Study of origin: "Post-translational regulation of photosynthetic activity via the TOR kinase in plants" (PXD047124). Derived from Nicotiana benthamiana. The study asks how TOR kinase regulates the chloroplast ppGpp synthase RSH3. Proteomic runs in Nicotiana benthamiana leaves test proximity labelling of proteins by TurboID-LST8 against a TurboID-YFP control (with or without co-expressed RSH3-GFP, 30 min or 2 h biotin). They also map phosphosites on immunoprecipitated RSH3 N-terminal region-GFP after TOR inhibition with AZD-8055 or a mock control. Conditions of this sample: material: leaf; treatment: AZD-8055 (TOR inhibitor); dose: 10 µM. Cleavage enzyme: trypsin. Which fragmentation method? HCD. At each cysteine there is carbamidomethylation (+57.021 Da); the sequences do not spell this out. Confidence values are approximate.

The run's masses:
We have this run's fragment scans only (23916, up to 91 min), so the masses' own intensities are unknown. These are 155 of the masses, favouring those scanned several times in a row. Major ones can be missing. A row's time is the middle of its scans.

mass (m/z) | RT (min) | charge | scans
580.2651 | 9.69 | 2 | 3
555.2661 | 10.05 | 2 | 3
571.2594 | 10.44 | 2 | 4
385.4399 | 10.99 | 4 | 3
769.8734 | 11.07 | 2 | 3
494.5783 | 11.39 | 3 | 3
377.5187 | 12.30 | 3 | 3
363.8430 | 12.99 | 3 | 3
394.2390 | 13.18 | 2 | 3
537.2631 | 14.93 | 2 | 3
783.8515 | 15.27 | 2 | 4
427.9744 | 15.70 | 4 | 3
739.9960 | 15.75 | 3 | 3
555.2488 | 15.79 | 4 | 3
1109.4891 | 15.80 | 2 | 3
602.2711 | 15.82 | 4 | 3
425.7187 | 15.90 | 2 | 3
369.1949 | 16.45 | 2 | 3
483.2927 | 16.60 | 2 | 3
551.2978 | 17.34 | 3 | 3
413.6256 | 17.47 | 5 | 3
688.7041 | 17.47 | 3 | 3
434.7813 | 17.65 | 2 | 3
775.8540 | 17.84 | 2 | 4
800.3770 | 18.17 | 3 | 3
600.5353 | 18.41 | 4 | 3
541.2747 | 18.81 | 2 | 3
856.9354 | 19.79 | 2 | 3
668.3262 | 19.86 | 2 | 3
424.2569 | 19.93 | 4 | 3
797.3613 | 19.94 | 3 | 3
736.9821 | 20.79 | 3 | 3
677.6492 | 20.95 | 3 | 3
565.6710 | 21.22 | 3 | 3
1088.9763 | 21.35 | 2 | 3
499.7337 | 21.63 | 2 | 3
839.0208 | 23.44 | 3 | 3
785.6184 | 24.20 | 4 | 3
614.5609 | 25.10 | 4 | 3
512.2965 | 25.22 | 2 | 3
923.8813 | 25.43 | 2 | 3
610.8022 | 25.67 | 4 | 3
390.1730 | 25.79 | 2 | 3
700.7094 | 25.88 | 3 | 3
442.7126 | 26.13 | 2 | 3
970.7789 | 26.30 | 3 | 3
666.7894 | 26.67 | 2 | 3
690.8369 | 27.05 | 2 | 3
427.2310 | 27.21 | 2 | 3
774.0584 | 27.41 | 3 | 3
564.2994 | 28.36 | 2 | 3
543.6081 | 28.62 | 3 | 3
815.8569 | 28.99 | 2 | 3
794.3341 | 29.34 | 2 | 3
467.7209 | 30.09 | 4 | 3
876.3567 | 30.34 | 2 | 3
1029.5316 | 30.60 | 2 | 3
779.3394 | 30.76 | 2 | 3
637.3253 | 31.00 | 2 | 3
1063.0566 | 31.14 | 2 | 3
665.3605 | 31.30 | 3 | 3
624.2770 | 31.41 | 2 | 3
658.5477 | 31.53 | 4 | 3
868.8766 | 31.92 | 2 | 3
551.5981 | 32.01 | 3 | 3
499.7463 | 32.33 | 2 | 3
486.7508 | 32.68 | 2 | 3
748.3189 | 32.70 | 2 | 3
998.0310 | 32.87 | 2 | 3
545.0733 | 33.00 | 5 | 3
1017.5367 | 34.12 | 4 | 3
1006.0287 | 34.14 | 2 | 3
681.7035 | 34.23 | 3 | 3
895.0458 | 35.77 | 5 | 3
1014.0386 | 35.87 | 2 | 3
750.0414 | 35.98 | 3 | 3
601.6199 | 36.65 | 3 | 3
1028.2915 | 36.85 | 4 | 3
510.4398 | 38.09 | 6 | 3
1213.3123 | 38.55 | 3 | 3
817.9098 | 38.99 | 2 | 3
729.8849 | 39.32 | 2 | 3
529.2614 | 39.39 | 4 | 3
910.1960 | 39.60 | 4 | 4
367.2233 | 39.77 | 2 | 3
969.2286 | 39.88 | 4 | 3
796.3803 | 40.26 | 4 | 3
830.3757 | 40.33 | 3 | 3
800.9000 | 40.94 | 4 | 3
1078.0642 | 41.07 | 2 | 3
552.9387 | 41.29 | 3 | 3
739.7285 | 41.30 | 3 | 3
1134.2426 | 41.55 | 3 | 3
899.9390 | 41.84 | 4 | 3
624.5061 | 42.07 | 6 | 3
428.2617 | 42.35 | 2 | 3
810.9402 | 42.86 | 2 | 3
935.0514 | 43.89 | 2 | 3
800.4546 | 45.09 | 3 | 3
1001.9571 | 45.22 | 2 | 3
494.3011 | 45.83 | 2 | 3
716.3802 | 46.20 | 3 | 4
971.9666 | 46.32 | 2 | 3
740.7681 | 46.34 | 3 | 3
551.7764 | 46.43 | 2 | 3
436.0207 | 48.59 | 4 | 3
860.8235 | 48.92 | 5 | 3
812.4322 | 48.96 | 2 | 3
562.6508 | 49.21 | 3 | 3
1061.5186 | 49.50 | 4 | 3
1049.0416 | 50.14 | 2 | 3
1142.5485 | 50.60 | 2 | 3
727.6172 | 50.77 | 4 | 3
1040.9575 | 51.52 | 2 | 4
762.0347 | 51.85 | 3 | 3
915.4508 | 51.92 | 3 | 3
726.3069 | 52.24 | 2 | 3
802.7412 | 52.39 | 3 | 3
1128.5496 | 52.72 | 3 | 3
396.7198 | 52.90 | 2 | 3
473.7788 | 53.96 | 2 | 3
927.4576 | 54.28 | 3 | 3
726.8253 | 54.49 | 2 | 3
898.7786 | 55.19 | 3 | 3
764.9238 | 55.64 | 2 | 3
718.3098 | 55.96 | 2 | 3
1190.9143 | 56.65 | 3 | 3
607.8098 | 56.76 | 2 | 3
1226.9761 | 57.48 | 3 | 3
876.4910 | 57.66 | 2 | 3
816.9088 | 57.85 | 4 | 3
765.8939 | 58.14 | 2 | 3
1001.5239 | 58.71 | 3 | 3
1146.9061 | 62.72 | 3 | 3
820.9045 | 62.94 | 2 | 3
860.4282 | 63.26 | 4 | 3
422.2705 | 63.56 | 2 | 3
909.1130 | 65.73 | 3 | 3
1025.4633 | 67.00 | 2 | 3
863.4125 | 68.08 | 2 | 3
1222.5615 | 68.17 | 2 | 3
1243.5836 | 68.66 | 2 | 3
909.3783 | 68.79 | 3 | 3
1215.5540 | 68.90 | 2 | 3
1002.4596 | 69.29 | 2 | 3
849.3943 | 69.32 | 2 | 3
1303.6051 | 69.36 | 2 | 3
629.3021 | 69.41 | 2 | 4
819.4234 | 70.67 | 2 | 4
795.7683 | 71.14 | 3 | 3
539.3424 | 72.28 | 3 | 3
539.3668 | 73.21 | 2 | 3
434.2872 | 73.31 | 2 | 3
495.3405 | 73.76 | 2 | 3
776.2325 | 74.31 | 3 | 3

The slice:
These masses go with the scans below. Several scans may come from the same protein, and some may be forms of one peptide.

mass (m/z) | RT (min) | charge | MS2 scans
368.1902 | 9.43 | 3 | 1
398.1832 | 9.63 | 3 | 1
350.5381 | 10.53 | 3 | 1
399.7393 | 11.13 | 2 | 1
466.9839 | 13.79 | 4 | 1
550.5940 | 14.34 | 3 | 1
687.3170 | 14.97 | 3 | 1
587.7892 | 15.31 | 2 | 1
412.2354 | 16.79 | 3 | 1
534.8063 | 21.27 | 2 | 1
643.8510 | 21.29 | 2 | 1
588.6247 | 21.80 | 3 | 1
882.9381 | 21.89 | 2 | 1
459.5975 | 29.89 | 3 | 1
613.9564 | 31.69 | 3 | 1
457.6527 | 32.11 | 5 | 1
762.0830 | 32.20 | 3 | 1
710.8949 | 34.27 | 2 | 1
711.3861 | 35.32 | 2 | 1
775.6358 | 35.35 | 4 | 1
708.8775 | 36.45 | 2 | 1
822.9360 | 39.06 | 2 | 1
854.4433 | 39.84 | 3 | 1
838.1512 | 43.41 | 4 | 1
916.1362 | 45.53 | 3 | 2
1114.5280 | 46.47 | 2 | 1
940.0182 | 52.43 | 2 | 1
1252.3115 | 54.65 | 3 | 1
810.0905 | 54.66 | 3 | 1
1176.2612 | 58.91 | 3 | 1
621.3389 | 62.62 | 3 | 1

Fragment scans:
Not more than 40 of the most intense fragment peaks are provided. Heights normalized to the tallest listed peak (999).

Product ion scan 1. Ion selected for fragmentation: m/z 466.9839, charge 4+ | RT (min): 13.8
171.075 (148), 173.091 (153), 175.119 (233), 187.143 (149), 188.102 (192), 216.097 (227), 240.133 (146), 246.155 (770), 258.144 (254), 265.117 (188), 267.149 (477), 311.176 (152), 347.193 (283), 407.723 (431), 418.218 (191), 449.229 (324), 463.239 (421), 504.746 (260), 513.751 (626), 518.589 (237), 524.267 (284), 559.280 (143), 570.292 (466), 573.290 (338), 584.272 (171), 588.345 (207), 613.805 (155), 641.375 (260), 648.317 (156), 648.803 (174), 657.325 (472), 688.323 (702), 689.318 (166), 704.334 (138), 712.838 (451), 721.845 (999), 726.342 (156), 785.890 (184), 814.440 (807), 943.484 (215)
Identified fragments: {"258.14": "y2-H2O", "267.15": "a2", "347.19": "y3", "449.23": "y7++", "504.75": "y8-H2O++", "513.75": "y8++", "524.27": "y13+++", "570.29": "y9++", "573.29": "y14+++", "613.81": "y10++", "648.32": "y11-H2O++", "648.80": "y11-NH3++", "657.33": "y11++", "712.84": "y12-H2O++", "721.85": "y12++", "726.34": "b6", "785.89": "y13++"}
Call: FFKESSLEERQHAEK (firm, 99%)

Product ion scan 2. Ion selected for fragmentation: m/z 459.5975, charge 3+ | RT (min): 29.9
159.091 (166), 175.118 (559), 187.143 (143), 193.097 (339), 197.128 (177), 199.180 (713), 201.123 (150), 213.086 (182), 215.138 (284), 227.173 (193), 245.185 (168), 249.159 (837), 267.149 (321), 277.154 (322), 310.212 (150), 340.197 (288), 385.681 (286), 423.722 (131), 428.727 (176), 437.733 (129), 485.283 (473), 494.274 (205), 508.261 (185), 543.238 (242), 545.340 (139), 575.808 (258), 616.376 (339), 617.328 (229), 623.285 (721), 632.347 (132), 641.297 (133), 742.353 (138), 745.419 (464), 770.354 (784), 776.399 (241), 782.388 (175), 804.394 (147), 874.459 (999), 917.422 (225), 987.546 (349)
Identified fragments: {"175.12": "y1", "199.18": "a2", "227.17": "b2", "428.73": "y7-H2O++", "437.73": "y7++", "494.27": "y8++", "545.34": "y4", "575.81": "y9++", "616.38": "y5", "632.35": "y10++", "745.42": "y6", "874.46": "y7", "987.55": "y8"}
Call: LLYLEEAEKLR (firm, 99%)

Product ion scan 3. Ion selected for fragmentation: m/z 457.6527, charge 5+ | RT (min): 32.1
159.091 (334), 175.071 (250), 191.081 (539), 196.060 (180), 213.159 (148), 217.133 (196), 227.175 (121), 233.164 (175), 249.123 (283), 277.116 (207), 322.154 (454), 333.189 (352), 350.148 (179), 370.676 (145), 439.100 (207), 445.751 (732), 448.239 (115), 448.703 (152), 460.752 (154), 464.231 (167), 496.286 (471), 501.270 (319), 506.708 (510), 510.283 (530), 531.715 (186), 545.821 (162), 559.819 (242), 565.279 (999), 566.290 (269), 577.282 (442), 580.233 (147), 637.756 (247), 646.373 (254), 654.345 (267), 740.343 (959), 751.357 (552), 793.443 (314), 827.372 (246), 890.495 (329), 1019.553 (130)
Identified fragments: {"445.75": "y7++", "460.75": "b9++", "510.28": "b10++", "559.82": "b11++", "646.37": "y5", "793.44": "y6", "890.50": "y7", "1019.55": "b10"}
Call: ATNHKPLTGVVFEPFEELKK (good, 90%)

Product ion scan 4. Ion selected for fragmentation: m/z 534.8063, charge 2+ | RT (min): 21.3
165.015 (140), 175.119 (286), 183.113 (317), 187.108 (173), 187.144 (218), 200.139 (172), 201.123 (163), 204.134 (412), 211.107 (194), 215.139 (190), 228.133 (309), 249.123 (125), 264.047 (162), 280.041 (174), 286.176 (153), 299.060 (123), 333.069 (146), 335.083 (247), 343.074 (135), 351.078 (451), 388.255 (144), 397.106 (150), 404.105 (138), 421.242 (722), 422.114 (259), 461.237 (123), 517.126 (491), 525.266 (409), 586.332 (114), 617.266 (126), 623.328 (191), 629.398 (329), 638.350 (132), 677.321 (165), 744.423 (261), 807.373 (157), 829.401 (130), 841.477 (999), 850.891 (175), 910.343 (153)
Identified fragments: {"187.11": "y2-NH3", "200.14": "a2", "204.13": "y2", "211.11": "b2-NH3", "228.13": "b2", "388.26": "y4", "421.24": "y9++", "525.27": "int(PDGALA)", "629.40": "y7", "744.42": "y8", "841.48": "y9"}
Call: INPDGALAIGK (firm, 99%)

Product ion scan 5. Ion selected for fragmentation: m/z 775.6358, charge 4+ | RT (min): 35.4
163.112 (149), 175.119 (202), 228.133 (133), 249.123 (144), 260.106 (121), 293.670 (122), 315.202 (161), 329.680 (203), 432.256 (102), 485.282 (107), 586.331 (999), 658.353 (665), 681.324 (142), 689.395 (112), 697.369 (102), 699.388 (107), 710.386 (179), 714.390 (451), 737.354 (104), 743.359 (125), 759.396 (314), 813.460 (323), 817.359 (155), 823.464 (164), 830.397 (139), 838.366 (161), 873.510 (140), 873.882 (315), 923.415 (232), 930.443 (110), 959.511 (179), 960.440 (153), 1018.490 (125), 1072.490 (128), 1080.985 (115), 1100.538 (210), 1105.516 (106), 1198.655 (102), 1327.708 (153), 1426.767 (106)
Identified fragments: {"175.12": "y1", "329.68": "y6++", "432.26": "y4", "658.35": "y6", "681.32": "b17+++", "743.36": "b19+++", "759.40": "y7", "817.36": "b7", "930.44": "b8", "959.51": "y9", "1105.52": "b19-H2O++"}
Call: ANHFFAELPDKDLHQYDVSITPEVASR (good, 90%)

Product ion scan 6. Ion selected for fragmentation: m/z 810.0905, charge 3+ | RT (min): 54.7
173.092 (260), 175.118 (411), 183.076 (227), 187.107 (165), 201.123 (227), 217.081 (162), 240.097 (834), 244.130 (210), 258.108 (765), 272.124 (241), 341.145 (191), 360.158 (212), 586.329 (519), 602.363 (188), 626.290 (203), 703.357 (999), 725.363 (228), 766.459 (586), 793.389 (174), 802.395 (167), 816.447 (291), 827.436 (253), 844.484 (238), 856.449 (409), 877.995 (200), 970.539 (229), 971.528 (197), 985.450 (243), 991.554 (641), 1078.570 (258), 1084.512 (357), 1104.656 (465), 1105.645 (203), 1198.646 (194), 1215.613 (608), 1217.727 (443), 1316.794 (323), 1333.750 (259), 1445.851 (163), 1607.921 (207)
Identified fragments: {"244.13": "a3", "272.12": "b3", "341.15": "b4-H2O", "602.36": "y5", "844.48": "y7", "878.00": "y14++", "970.54": "y16++", "991.55": "y8", "1078.57": "y18++", "1104.66": "y9", "1217.73": "y10", "1316.79": "y11", "1607.92": "y13"}
Call: DGVSEGQFYQVLLFELDAIRK isolated at M+1 (firm, 99%)

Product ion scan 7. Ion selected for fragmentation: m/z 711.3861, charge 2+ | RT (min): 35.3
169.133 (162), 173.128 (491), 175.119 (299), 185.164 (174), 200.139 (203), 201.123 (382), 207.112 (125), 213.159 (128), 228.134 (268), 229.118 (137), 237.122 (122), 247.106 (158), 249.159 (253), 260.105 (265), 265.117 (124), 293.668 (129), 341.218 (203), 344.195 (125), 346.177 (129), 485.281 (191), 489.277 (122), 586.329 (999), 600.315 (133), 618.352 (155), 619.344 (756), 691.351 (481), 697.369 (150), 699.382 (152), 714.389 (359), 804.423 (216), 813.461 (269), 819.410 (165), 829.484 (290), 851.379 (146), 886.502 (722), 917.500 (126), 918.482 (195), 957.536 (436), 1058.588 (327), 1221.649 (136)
Identified fragments: {"173.13": "a2", "201.12": "b2", "344.20": "int(PFV)", "346.18": "b3-H2O", "619.34": "y5", "829.48": "y7", "886.50": "y8", "957.54": "y9", "1058.59": "y10", "1221.65": "y11"}
Call: SLYTAGPLPFVQ[Deamidated]K (good, 95%)

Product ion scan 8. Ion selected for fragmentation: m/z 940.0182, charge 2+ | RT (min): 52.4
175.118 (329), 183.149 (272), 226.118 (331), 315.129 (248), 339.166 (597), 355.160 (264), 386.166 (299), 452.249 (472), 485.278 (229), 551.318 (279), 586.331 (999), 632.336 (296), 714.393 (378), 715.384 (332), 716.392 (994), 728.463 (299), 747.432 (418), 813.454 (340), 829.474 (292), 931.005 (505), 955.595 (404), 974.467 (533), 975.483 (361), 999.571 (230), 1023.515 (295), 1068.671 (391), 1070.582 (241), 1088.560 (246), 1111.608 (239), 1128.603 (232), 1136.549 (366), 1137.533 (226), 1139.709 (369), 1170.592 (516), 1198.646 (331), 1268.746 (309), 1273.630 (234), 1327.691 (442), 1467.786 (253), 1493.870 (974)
Identified fragments: {"175.12": "y1", "315.13": "b3", "355.16": "int(PQE)", "386.17": "b4", "728.46": "y6", "747.43": "y13++", "931.01": "parent-H2O++", "955.60": "y8", "1068.67": "y9", "1139.71": "y10", "1268.75": "y11", "1493.87": "y13"}
Call: QADAPQEALQVLDIVLR (firm, 99%)

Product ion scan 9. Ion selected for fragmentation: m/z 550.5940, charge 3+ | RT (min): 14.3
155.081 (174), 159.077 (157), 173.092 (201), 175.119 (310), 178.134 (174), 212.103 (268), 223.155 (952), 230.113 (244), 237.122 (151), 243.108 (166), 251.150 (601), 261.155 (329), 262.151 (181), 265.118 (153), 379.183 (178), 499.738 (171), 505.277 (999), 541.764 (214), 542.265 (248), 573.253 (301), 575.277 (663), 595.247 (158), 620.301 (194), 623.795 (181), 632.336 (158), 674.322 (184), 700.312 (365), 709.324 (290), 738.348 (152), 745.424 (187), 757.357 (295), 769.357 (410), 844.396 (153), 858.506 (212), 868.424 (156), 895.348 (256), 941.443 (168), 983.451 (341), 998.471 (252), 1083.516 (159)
Identified fragments: {"155.08": "int(GP)", "159.08": "int(TG)", "223.16": "a2", "251.15": "b2", "261.16": "y3", "379.18": "y7++", "499.74": "y10++", "505.28": "y5", "573.25": "b11++", "620.30": "y6", "700.31": "y14++", "709.32": "b7", "757.36": "y7", "844.40": "y8", "941.44": "y9", "998.47": "y10"}
Call: HIGQDTGPSHDPFGGK (firm, 99%)

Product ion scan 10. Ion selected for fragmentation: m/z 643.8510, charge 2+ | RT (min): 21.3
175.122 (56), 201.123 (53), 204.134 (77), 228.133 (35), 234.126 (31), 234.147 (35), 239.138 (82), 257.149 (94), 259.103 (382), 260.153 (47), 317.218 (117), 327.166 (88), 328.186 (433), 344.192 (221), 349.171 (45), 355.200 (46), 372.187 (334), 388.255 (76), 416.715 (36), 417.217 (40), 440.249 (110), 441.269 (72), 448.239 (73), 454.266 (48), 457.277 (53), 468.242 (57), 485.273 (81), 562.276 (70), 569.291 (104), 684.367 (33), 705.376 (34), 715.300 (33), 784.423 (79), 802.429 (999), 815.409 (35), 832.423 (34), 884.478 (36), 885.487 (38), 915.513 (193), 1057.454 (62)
Identified fragments: {"201.12": "int(TV)", "228.13": "int(NI)", "234.15": "y2", "259.10": "b3", "344.19": "a4", "349.17": "y3", "355.20": "int(PGTV)", "372.19": "b4", "448.24": "y4", "454.27": "int(PGTVV)", "457.28": "a5", "468.24": "b5-NH3", "485.27": "b5", "569.29": "int(PGTVVD)", "705.38": "y7", "784.42": "y8-H2O", "802.43": "y8", "915.51": "y9"}
Call: SGNIIPGTVVDSK (tentative, 50%) / SGNILPGTVVDSK (tentative, 50%)

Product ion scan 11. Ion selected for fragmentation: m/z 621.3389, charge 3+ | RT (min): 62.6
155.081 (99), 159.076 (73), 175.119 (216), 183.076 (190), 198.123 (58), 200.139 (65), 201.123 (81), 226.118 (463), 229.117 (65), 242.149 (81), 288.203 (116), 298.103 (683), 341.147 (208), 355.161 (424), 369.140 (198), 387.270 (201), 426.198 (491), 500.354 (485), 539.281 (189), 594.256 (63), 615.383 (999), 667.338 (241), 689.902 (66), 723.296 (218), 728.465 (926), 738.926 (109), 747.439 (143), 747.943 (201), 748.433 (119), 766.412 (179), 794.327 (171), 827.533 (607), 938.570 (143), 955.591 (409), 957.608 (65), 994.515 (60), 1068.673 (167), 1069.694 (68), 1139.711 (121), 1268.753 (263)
Relative to scan 8, this peptide measures about 17.03 Da lighter. Shared peaks include that scan's y1, y6, y8, y9, y10, y11 and y13++. Moved by the same mass: scan 8's b3 to 298.10, b4 to 369.14.
Identified fragments: {"155.08": "a2", "175.12": "y1", "183.08": "b2", "198.12": "int(PQ-CO)", "201.12": "int(LD-CO)", "226.12": "int(PQ)", "229.12": "int(LD)", "242.15": "int(LQ)", "288.20": "y2", "298.10": "b3", "341.15": "a4", "355.16": "int(PQE)", "369.14": "b4", "387.27": "y3", "426.20": "int(APQE)", "500.35": "y4", "539.28": "int(PQEAL)", "594.26": "b6", "615.38": "y5", "667.34": "int(PQEALQ)", "689.90": "y12-H2O++", "723.30": "b7", "728.47": "y6", "738.93": "y13-NH3++", "747.44": "y13++", "747.94": "y13++ 13C", "794.33": "b8", "827.53": "y7", "938.57": "y8-NH3", "955.59": "y8", "1068.67": "y9", "1139.71": "y10", "1268.75": "y11"}
Call: [Gln->pyro-Glu]-QADAPQEALQVLDIVLR (firm, 99%)

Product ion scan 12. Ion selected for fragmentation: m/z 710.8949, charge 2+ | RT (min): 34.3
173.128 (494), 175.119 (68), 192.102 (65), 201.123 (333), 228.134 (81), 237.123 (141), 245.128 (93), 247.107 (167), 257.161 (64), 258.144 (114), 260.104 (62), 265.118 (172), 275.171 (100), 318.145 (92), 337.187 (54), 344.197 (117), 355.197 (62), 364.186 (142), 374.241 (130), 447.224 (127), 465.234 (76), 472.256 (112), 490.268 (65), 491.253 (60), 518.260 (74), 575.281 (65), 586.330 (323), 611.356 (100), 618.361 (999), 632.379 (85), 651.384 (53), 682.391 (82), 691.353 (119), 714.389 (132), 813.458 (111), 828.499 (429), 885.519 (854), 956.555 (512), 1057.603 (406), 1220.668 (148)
Relative to scan 7, this peptide measures about 0.98 Da lighter. The peaks in common include that scan's b2. Moved by the same mass: scan 7's y5 to 618.36, y7 to 828.50, y8 to 885.52, y9 to 956.56, y10 to 1057.60.
Identified fragments: {"173.13": "a2", "201.12": "b2", "228.13": "int(VQ)", "237.12": "int(YT-CO)", "245.13": "int(PF)", "247.11": "int(YT-H2O)", "257.16": "y2-H2O", "258.14": "y2-NH3", "265.12": "int(YT)", "275.17": "y2", "344.20": "int(PFV)", "364.19": "b3", "374.24": "y3", "447.22": "b4-H2O", "465.23": "b4", "472.26": "int(PFVQ)", "518.26": "b5-H2O", "575.28": "b6-H2O", "618.36": "y5", "682.39": "int(PLPFVQ)", "828.50": "y7", "885.52": "y8", "956.56": "y9", "1057.60": "y10", "1220.67": "y11"}
Call: SLYTAGPLPFVQK (firm, 99%)

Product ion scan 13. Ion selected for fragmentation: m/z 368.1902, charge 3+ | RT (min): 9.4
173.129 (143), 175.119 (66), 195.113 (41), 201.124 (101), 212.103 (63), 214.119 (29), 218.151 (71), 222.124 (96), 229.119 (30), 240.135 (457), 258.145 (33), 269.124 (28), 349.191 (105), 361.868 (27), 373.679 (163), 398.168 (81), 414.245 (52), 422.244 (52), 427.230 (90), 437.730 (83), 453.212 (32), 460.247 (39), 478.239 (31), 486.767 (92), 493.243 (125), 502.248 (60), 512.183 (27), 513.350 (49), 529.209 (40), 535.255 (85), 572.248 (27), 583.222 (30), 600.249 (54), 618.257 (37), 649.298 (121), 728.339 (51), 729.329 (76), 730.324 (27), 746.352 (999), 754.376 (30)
Identified fragments: {"201.12": "a2", "212.10": "int(PN)", "218.15": "y2", "229.12": "b2", "240.14": "int(EK-H2O)", "258.15": "int(EK)", "269.12": "int(PNG)", "349.19": "y3", "373.68": "y7++", "398.17": "int(PNGE)", "437.73": "y8++", "478.24": "y4", "493.24": "y9-H2O++", "502.25": "y9++", "529.21": "int(PNGEM)", "535.26": "y5", "600.25": "int(PNGEMA)", "649.30": "y6", "728.34": "y7-H2O", "729.33": "y7-NH3", "746.35": "y7", "754.38": "b7"}
Call: VEKPNGEMAK (firm, 99%)

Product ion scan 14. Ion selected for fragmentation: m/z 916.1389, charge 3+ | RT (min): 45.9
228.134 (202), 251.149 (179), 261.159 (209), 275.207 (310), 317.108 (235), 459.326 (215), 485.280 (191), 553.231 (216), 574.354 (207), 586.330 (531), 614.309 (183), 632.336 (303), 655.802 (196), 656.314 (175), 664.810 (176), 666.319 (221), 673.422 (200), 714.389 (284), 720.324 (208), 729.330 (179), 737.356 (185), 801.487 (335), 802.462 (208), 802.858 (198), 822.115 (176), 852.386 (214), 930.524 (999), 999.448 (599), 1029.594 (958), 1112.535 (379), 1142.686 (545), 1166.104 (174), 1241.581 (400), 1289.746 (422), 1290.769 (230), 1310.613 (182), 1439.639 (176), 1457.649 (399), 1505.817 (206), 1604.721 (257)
Identified fragments: {"228.13": "int(QV)", "251.15": "int(HL)", "261.16": "int(FL)", "275.21": "y2", "317.11": "b3", "459.33": "y4", "553.23": "b5", "574.35": "y5", "655.80": "b12-H2O++", "664.81": "b12++", "666.32": "b6", "673.42": "y6", "720.32": "b7-NH3", "729.33": "b13++", "737.36": "b7", "801.49": "y7", "802.86": "b14++", "852.39": "b8", "930.52": "y8", "999.45": "b9", "1029.59": "y9", "1112.54": "b10", "1142.69": "y10", "1166.10": "y20++", "1241.58": "b11", "1289.75": "y11", "1310.61": "b12-H2O", "1439.64": "b13-H2O", "1457.65": "b13", "1505.82": "y13", "1604.72": "b14"}
Call: SNDVHLADFLESEFLVEQVDAIKK (firm, 99%)

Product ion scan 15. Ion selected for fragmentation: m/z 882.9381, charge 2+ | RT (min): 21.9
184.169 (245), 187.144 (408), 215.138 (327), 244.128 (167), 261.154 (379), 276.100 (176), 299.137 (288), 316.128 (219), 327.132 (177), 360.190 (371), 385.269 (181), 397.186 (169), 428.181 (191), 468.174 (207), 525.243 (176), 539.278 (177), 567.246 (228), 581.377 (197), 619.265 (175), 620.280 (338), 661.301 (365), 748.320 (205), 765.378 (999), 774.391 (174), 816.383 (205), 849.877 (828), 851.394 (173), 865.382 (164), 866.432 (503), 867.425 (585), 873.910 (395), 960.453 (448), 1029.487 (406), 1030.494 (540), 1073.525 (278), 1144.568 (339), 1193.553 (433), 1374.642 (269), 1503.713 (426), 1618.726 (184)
Identified fragments: {"244.13": "y2-NH3", "261.15": "y2", "620.28": "y5", "661.30": "b5", "774.39": "b6", "873.91": "parent-NH3++", "960.45": "b8", "1073.53": "b9", "1144.57": "b10", "1374.64": "b12", "1503.71": "b13"}
Call: RFQNDIGELATEENK isolated at M+1 (firm, 99%)

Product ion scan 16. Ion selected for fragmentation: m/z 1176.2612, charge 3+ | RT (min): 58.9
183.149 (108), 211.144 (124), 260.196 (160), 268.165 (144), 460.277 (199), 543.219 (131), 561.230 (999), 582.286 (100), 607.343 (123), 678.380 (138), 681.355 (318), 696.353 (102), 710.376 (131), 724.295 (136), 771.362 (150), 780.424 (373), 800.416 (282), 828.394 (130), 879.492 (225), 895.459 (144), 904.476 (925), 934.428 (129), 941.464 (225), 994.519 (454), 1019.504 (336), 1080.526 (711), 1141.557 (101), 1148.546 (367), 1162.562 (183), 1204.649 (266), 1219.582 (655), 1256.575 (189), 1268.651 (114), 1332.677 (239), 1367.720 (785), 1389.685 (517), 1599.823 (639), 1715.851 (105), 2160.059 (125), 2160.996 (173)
Identified fragments: {"183.15": "int(PL-CO)", "211.14": "int(PL)", "260.20": "y2", "268.17": "int(GPL)", "460.28": "y4", "561.23": "int(PGGSFD)", "607.34": "y5", "678.38": "y6", "681.36": "b8", "780.42": "b9", "800.42": "y15++", "879.49": "b10", "904.48": "y8", "994.52": "b11", "1019.50": "y9", "1080.53": "y21++", "1148.55": "y10", "1204.65": "b13", "1219.58": "y11", "1332.68": "y12", "1367.72": "b14", "1389.69": "y13", "1599.82": "y15", "2160.06": "y21"}
Call: VAGGPLGEVVDPLYPGGSFDPLGLAEDPEAFAELK (firm, 99%)

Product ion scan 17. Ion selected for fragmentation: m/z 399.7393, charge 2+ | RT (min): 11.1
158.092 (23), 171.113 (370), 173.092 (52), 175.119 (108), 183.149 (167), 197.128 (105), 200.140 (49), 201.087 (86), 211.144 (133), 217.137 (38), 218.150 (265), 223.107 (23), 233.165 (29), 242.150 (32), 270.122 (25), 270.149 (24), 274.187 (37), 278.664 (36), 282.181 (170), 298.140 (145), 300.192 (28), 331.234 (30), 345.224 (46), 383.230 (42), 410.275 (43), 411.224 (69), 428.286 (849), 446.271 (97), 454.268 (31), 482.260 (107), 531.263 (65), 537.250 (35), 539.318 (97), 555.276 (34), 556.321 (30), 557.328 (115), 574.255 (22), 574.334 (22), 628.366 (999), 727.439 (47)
Identified fragments: {"171.11": "b2", "173.09": "int(AE-CO)", "183.15": "int(PI-CO)", "200.14": "y2-H2O", "201.09": "int(AE)", "211.14": "int(PI)", "218.15": "y2", "242.15": "b3", "282.18": "int(PIA)", "298.14": "int(AEP)", "331.23": "y3", "410.28": "y4-H2O", "411.22": "int(AEPI)", "428.29": "y4", "539.32": "y5-H2O", "557.33": "y5", "628.37": "y6", "727.44": "y7"}
Call: AVAEPIAK (firm, 99%)

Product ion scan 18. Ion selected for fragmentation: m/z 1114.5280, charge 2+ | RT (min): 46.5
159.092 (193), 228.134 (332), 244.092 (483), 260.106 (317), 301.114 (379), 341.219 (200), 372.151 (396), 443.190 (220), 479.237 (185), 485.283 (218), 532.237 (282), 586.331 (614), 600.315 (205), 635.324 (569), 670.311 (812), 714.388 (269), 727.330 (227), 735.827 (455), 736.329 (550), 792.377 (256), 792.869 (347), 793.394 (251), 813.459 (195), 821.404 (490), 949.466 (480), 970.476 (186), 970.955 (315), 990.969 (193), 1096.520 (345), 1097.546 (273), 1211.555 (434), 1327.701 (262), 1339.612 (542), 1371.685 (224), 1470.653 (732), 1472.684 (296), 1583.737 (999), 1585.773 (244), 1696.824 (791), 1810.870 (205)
Identified fragments: {"159.09": "Imm-W", "228.13": "int(LN)", "244.09": "int(DQ)", "260.11": "int(QM)", "301.11": "int(NEG)", "341.22": "int(LLN)", "372.15": "int(NEGA)", "479.24": "b5", "532.24": "y6", "635.32": "b7", "670.31": "b12++", "735.83": "b13++", "736.33": "b13++ 13C", "792.38": "b14++", "821.40": "b8", "949.47": "b9", "1096.52": "b10", "1211.56": "b11", "1339.61": "b12", "1470.65": "b13", "1583.74": "b14", "1696.82": "b15", "1810.87": "b16"}
Call: VGQGHGVWQFDQMLLNEGAAA (firm, 99%)

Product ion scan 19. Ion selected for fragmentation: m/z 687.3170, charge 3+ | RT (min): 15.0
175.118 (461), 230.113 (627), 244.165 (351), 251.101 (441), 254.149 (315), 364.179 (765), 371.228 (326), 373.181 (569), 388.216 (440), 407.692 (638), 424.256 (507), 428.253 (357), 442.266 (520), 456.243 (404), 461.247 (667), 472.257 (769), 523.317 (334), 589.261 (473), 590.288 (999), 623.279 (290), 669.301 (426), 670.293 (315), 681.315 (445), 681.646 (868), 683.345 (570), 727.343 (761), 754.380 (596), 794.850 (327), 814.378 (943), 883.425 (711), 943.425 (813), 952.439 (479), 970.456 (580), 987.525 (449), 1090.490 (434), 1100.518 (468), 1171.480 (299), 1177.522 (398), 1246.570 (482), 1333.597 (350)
Identified fragments: {"175.12": "y1", "254.15": "int(VPG)", "364.18": "y7++", "373.18": "b3", "407.69": "y8++", "461.25": "y5", "589.26": "y11++", "590.29": "y6", "681.32": "parent-H2O+++", "681.65": "parent-NH3+++", "683.35": "b7", "727.34": "y7", "754.38": "b8", "794.85": "y16++", "814.38": "y8", "883.43": "b9", "943.43": "y9", "970.46": "b10", "1090.49": "y10", "1177.52": "y11", "1246.57": "b12", "1333.60": "b13"}
Call: RTDVPGGAESFESHETGGAR (firm, 99%)

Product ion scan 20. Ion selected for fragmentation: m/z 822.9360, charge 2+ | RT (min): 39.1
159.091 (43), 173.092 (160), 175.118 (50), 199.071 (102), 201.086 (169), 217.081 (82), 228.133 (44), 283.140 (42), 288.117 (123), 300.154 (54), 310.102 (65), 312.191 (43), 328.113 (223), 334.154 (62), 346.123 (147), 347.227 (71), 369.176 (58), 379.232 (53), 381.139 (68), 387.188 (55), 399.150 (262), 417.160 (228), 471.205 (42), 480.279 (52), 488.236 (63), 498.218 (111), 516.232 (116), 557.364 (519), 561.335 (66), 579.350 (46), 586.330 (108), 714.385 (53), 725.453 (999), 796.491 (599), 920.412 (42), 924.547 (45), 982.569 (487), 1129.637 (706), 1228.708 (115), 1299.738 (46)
Identified fragments: {"159.09": "Imm-W", "173.09": "int(EA-CO)", "199.07": "b2-H2O", "201.09": "int(EA)", "217.08": "b2", "288.12": "int(SEA)", "300.15": "int(EAV)", "312.19": "int(PLT)", "328.11": "b3-H2O", "334.15": "int(FW)", "346.12": "b3", "347.23": "y3", "379.23": "int(PAPL)", "387.19": "int(SEAV)", "399.15": "b4-H2O", "417.16": "b4", "480.28": "int(PAPLT)", "488.24": "a5", "498.22": "b5-H2O", "516.23": "b5", "557.36": "y5", "579.35": "int(PAPLTV)", "725.45": "y7", "796.49": "y8", "920.41": "b8", "982.57": "y9", "1129.64": "y10", "1228.71": "y11", "1299.74": "y12"}
Call: ESEAVFWAPAPLTVK (firm, 99%)

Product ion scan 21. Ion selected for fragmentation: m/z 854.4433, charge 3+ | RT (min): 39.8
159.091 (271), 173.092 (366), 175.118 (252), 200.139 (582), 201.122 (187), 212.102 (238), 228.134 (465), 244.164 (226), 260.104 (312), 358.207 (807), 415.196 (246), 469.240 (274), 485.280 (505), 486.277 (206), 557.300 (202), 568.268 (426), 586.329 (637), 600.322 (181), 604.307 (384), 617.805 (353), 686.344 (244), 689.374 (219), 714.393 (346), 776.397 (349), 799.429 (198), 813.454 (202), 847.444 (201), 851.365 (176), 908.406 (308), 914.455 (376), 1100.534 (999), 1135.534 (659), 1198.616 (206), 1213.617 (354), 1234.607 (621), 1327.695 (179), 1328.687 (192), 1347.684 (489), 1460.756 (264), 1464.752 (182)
Identified fragments: {"159.09": "Imm-W", "173.09": "int(AT)", "200.14": "a2", "212.10": "int(PN)", "228.13": "b2", "358.21": "y3", "415.20": "int(IWD)", "469.24": "y4-NH3", "557.30": "y5", "568.27": "b11++", "617.81": "b12++", "686.34": "y6", "799.43": "y7", "914.46": "y8", "1100.53": "y9", "1135.53": "b11", "1213.62": "y10", "1234.61": "b12", "1347.68": "b13"}
Call: NIVATHTDGPEVLIWDIEAQPNK isolated at M+1 (good, 90%)

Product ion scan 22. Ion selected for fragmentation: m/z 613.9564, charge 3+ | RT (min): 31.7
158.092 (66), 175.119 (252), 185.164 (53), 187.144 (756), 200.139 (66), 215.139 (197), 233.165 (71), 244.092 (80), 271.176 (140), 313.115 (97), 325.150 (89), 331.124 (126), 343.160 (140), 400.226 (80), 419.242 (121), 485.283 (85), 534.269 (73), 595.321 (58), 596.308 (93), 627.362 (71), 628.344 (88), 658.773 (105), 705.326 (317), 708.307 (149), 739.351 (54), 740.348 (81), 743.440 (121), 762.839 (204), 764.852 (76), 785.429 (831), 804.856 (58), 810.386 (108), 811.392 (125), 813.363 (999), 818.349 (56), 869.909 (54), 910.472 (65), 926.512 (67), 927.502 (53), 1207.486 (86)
Identified fragments: {"158.09": "y1-NH3", "175.12": "y1", "187.14": "a2", "215.14": "b2", "271.18": "y2-NH3", "419.24": "y3", "534.27": "y4", "705.33": "y11++", "762.84": "y12++", "804.86": "y13-NH3++", "810.39": "y6", "813.36": "y13++", "869.91": "y14++"}
Call: TLTDAQRDEFEDMLR (firm, 99%)

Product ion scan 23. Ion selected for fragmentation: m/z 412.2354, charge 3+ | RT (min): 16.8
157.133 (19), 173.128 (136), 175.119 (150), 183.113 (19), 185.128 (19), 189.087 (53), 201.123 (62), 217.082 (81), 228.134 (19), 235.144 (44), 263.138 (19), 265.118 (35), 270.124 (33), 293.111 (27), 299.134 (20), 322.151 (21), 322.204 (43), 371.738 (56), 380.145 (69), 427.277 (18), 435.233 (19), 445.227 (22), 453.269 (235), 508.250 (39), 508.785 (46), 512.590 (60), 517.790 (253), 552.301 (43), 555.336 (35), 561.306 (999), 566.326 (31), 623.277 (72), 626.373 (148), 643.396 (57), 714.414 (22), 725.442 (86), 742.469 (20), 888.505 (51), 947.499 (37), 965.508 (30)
Identified fragments: {"173.13": "a2", "175.12": "y1", "183.11": "b2-H2O", "189.09": "int(SE-CO)", "201.12": "b2", "217.08": "int(SE)", "235.14": "int(YV-CO)", "263.14": "int(YV)", "265.12": "int(EY-CO)", "293.11": "int(EY)", "322.20": "y5++", "371.74": "y6++", "380.15": "int(SEY)", "427.28": "y3-NH3", "453.27": "y7++", "508.79": "y8-H2O++", "517.79": "y8++", "552.30": "y9-H2O++", "555.34": "y4-NH3", "561.31": "y9++", "626.37": "y5-NH3", "643.40": "y5", "725.44": "y6-NH3", "742.47": "y6", "888.51": "y7-NH3"}
Call: ISEYVAQLRR (firm, 99%)

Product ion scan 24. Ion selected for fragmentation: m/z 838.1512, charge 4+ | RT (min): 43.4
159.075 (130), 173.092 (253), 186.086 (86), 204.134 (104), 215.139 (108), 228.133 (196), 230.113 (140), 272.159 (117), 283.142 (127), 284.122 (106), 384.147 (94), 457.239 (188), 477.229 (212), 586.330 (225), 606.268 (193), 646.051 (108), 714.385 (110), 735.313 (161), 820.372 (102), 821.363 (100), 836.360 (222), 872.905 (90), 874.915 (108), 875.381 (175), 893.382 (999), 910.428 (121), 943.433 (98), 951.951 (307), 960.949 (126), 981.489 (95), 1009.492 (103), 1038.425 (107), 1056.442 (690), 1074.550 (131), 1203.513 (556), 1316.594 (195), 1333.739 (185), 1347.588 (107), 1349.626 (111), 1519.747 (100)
Identified fragments: {"159.08": "b2", "173.09": "int(AT)", "186.09": "int(NA)", "204.13": "y2", "215.14": "int(TL)", "228.13": "int(LN)", "230.11": "y5-H2O++", "272.16": "b3", "457.24": "b5", "477.23": "y5", "606.27": "y6", "735.31": "y7", "836.36": "y8", "874.92": "b19++", "893.38": "y9", "910.43": "b20++", "951.95": "b21-H2O++", "960.95": "b21++", "1038.43": "y10-H2O", "1056.44": "y10", "1203.51": "y11", "1316.59": "y12", "1349.63": "b14", "1519.75": "b16"}
Call: SALNAVDDGHAGLQGLGGDATLLFYGTEEGSEGK (firm, 99%)

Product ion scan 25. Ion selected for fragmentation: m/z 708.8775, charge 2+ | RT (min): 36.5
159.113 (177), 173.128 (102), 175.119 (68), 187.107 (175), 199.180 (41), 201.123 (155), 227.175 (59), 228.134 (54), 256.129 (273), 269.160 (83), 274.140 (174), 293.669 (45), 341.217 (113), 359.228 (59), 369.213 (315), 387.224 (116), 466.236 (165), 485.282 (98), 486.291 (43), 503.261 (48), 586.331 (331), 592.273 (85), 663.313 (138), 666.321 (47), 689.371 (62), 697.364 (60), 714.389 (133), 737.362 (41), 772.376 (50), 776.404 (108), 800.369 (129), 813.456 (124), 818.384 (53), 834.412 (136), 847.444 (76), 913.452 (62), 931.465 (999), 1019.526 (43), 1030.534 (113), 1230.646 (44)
Identified fragments: {"159.11": "a2", "173.13": "int(SI-CO)", "187.11": "b2", "201.12": "int(SI)", "256.13": "b3-H2O", "269.16": "y2", "274.14": "b3", "359.23": "a4", "369.21": "b4-H2O", "387.22": "b4", "466.24": "y8++", "486.29": "b5", "503.26": "y4", "592.27": "int(PPAYY)", "663.31": "int(PPAYYA)", "666.32": "y5", "737.36": "y6", "834.41": "y7", "931.47": "y8", "1030.53": "y9", "1230.65": "y11"}
Call: SVSIVPPAYYAHL (firm, 99%)

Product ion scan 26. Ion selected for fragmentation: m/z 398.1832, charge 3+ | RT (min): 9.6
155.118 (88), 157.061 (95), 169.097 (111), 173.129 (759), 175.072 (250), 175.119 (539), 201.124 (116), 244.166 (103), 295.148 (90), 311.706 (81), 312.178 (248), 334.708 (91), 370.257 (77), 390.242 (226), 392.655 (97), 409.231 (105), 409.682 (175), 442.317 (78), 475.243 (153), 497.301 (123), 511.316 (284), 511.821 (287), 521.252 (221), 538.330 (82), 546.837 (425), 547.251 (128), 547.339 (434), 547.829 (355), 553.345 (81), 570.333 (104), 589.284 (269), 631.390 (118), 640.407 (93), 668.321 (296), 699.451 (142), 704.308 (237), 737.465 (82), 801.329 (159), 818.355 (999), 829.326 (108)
Identified fragments: {"157.06": "b2-H2O", "175.07": "b2", "175.12": "y1", "295.15": "y4++", "312.18": "y2", "409.68": "y6++", "475.24": "y3", "589.28": "y4", "704.31": "y5", "801.33": "y6-NH3", "818.36": "y6"}
Call: SSSINDNYHR (firm, 99%)

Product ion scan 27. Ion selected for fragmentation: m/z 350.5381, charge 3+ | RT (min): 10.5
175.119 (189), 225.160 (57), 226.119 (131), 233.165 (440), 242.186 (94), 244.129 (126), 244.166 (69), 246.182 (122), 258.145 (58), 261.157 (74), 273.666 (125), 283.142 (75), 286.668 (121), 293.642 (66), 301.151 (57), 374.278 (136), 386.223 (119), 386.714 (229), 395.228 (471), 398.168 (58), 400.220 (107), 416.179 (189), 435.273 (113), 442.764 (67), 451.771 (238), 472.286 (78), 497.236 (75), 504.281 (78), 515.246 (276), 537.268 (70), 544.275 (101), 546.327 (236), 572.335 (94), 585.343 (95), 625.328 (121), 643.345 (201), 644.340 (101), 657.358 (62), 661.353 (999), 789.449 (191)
Identified fragments: {"233.17": "a2", "242.19": "int(LK)", "244.13": "b4-NH3++", "246.18": "y2", "261.16": "b2", "273.67": "y5++", "301.15": "int(KDG)", "374.28": "y3", "386.22": "y7-H2O++", "386.71": "y7-NH3++", "395.23": "y7++", "400.22": "int(GDKV)", "416.18": "int(KDGD)", "442.76": "y8-H2O++", "451.77": "y8++", "504.28": "b4", "544.28": "b5-NH3", "546.33": "y5", "643.35": "y6-H2O", "661.35": "y6", "789.45": "y7"}
Call: FLKDGDKVK (firm, 99%)

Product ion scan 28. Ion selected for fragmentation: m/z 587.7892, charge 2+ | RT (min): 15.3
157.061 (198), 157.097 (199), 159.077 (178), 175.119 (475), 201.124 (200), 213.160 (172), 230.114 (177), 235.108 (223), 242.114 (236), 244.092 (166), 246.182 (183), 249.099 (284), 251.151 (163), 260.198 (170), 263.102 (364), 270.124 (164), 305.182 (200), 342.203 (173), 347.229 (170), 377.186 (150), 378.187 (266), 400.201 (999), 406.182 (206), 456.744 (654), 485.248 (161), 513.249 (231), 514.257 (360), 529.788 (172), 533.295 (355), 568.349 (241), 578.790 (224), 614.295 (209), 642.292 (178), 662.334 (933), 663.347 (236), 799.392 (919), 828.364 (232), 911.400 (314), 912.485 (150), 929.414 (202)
Identified fragments: {"201.12": "int(TV)", "235.11": "a2", "246.18": "y2", "251.15": "int(IH)", "263.10": "b2", "347.23": "y3", "400.20": "y7++", "456.74": "y8++", "513.25": "b4", "514.26": "y9++", "533.30": "y5", "578.79": "parent-H2O++", "614.30": "a5", "642.29": "b5", "662.33": "y6", "799.39": "y7", "828.36": "b7", "911.40": "b8-H2O", "912.49": "y8", "929.41": "b8"}
Call: FDIHEGETVK (firm, 99%)

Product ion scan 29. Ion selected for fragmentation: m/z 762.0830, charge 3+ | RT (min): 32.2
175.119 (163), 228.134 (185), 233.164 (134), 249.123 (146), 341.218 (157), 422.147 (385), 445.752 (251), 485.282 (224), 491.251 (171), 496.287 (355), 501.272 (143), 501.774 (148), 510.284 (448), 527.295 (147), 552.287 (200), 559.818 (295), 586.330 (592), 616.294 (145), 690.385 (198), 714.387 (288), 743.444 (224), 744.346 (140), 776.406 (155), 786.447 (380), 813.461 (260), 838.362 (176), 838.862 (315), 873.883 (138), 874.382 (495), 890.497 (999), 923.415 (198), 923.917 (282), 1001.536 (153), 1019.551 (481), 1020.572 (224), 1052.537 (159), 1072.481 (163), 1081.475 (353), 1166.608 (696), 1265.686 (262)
Same neutral mass as scan 3, at another charge and at about the same time. Recurring here: scan 3's b10++, b11++, y7 and y7++.
Identified fragments: {"445.75": "y7++", "501.77": "b10-NH3++", "510.28": "b10++", "552.29": "b5", "559.82": "b11++", "616.29": "int(PFEEL)", "890.50": "y7", "1166.61": "y9", "1265.69": "b12"}
Call: ATNHKPLTGVVFEPFEELKK (good, 90%)

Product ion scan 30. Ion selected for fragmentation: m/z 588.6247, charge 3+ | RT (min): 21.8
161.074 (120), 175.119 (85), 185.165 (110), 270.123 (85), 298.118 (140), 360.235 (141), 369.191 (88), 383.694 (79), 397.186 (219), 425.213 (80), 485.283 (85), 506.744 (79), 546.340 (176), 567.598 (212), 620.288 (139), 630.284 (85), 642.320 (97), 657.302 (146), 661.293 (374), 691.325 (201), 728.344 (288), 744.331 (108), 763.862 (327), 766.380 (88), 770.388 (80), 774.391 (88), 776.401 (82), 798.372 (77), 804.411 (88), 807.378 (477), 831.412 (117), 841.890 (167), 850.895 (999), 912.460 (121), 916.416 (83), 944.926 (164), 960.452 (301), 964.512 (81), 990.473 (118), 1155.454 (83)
Identified fragments: {"620.29": "y5", "691.33": "y6", "774.39": "b6", "804.41": "y7", "831.41": "b7", "916.42": "y8-NH3", "960.45": "b8", "990.47": "y9"}
Call: RFQNDIGELATEENK (good, 90%)

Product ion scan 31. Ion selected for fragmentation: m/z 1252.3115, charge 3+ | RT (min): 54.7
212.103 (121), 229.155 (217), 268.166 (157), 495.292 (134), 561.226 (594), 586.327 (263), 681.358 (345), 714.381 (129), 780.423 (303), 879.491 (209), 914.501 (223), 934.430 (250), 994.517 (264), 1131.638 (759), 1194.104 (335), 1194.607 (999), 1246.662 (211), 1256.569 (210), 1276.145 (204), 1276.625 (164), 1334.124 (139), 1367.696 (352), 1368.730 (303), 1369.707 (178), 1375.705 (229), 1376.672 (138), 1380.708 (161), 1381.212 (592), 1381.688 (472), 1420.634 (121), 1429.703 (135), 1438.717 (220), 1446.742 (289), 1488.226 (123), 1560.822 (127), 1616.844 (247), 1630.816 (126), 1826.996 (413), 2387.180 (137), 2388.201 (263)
Identified fragments: {"212.10": "int(GGP)", "229.16": "y2-NH3", "268.17": "int(GPL)", "495.29": "b6", "561.23": "int(PGGSFD)", "681.36": "b8", "780.42": "b9", "879.49": "b10", "994.52": "b11", "1131.64": "y10", "1194.10": "y23++", "1194.61": "y23++ 13C", "1246.66": "y11", "1375.71": "y12", "1380.71": "y26++", "1381.21": "y26++ 13C", "1429.70": "y13-NH3", "1446.74": "y13", "1616.84": "y15", "1827.00": "y17", "2387.18": "y23", "2388.20": "y23 13C"}
Call: VAGGPLGEVVDPLYPGGSFDPLGLAEDPEAFAELKVK isolated at M+1 (good, 90%)

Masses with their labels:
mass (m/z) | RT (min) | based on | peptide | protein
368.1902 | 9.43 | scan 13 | VEKPNGEMAK | Eukaryotic translation initiation factor 3 subunit J-A-like (A0A1U7X149)
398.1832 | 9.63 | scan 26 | SSSINDNYHR | 1,4-dihydroxy-2-naphthoyl-CoA synthase (A0A1U7UZC5)
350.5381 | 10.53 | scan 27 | FLKDGDKVK | Translation initiation factor IF-3 (A0A1U7WTR5)
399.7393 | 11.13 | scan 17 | AVAEPIAK | 1,4-dihydroxy-2-naphthoyl-CoA synthase (A0A1U7UZC5)
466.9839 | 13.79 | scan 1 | FFKESSLEERQHAEK | a variant or close relative of FER1
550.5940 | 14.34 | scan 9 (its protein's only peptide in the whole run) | HIGQDTGPSHDPFGGK | NKAP-like protein (A0A1U7W7P4) (rests on one peptide)
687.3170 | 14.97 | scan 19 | RTDVPGGAESFESHETGGAR | AGO1-1 (Q2LFC4)
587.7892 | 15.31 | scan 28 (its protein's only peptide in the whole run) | FDIHEGETVK | Kirola-like (A0A1U7WBI9) (rests on one peptide)
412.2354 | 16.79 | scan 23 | ISEYVAQLRR | FER1 (or a close relative)
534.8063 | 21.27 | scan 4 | INPDGALAIGK | U2 snRNP-associated SURP motif-containing protein-like isoform X1 (A0A1U7XUS8)
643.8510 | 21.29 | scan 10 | SGNIIPGTVVDSK (I or L uncertain) | AGO1-1 (Q2LFC4)
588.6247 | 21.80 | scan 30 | RFQNDIGELATEENK | Translation initiation factor IF-3 (A0A1U7WTR5)
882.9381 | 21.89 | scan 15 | RFQNDIGELATEENK isolated at M+1 | Translation initiation factor IF-3 (A0A1U7WTR5)
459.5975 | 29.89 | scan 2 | LLYLEEAEKLR | U2 snRNP-associated SURP motif-containing protein-like isoform X1 (A0A1U7XUS8)
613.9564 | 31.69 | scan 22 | TLTDAQRDEFEDMLR | U2 snRNP-associated SURP motif-containing protein-like isoform X1 (A0A1U7XUS8)
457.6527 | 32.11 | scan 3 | ATNHKPLTGVVFEPFEELKK | FER1
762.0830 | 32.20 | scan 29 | ATNHKPLTGVVFEPFEELKK | FER1
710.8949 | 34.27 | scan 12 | SLYTAGPLPFVQK | AGO1-1 (Q2LFC4)
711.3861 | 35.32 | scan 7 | SLYTAGPLPFVQ[Deamidated]K | AGO1-1 (Q2LFC4)
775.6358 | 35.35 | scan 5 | ANHFFAELPDKDLHQYDVSITPEVASR | AGO1-1 (Q2LFC4)
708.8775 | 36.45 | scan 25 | SVSIVPPAYYAHL | AGO1-1 (Q2LFC4)
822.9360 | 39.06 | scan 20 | ESEAVFWAPAPLTVK | Eukaryotic translation initiation factor 3 subunit J-A-like (A0A1U7X149)
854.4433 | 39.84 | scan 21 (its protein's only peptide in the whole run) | NIVATHTDGPEVLIWDIEAQPNK isolated at M+1 | WD-40 repeat-containing protein MSI4-like (A0A1U7YKH2) (rests on one peptide)
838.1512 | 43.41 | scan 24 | SALNAVDDGHAGLQGLGGDATLLFYGTEEGSEGK | 1,4-dihydroxy-2-naphthoyl-CoA synthase (A0A1U7UZC5)
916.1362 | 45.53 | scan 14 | SNDVHLADFLESEFLVEQVDAIKK | FER1
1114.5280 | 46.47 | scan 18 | VGQGHGVWQFDQMLLNEGAAA | FER1
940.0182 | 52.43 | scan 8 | QADAPQEALQVLDIVLR | AGO1-1 (Q2LFC4)
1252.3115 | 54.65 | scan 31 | VAGGPLGEVVDPLYPGGSFDPLGLAEDPEAFAELKVK isolated at M+1 | CAB21 (or a close relative)
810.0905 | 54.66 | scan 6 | DGVSEGQFYQVLLFELDAIRK isolated at M+1 | AGO1-1 (Q2LFC4)
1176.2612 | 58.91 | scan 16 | VAGGPLGEVVDPLYPGGSFDPLGLAEDPEAFAELK | CAB21 (or a close relative)
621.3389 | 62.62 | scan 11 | [Gln->pyro-Glu]-QADAPQEALQVLDIVLR | AGO1-1 (Q2LFC4)

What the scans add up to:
- Scans 1, 3, 14, 18, 23 and 29: 5 peptides of Ferritin-1, chloroplastic (FER1, Q8RX97, Nicotiana tabacum) or of its close relatives.
- Scans 2, 4 and 22: 3 peptides of U2 snRNP-associated SURP motif-containing protein-like isoform X1 (LOC104237734, A0A1U7XUS8, Nicotiana sylvestris). These scans cover residues 436-450, 614-624 and 661-671 of its 947 residues.
- Scans 5, 6, 7, 8, 10, 11, 12, 19 and 25: 7 peptides of AGO1-1 (Q2LFC4, Nicotiana benthamiana). These scans cover residues 6-25, 197-223, 254-266, 311-327, 848-868, 908-920 and 977-989 of its 1052 residues.
- Scans 13 and 20: 2 peptides of Eukaryotic translation initiation factor 3 subunit J-A-like (LOC104231997, A0A1U7X149, Nicotiana sylvestris). These scans cover residues 53-67 and 203-212 of its 321 residues.
- Scans 15, 27 and 30: 2 peptides of Translation initiation factor IF-3 (LOC104227157, A0A1U7WTR5, Nicotiana sylvestris). These scans cover residues 184-192 and 214-228 of its 267 residues.
- Scans 16 and 31: 2 peptides of Chlorophyll a-b binding protein 21, chloroplastic (CAB21, P27493, Nicotiana tabacum). These scans cover residues 176-212 of its 265 residues. Each could also come from a close relative.
- Scans 17, 24 and 26: 3 peptides of 1,4-dihydroxy-2-naphthoyl-CoA synthase (LOC104210817, A0A1U7UZC5, Nicotiana sylvestris). These scans cover residues 38-47, 79-86 and 283-316 of its 334 residues.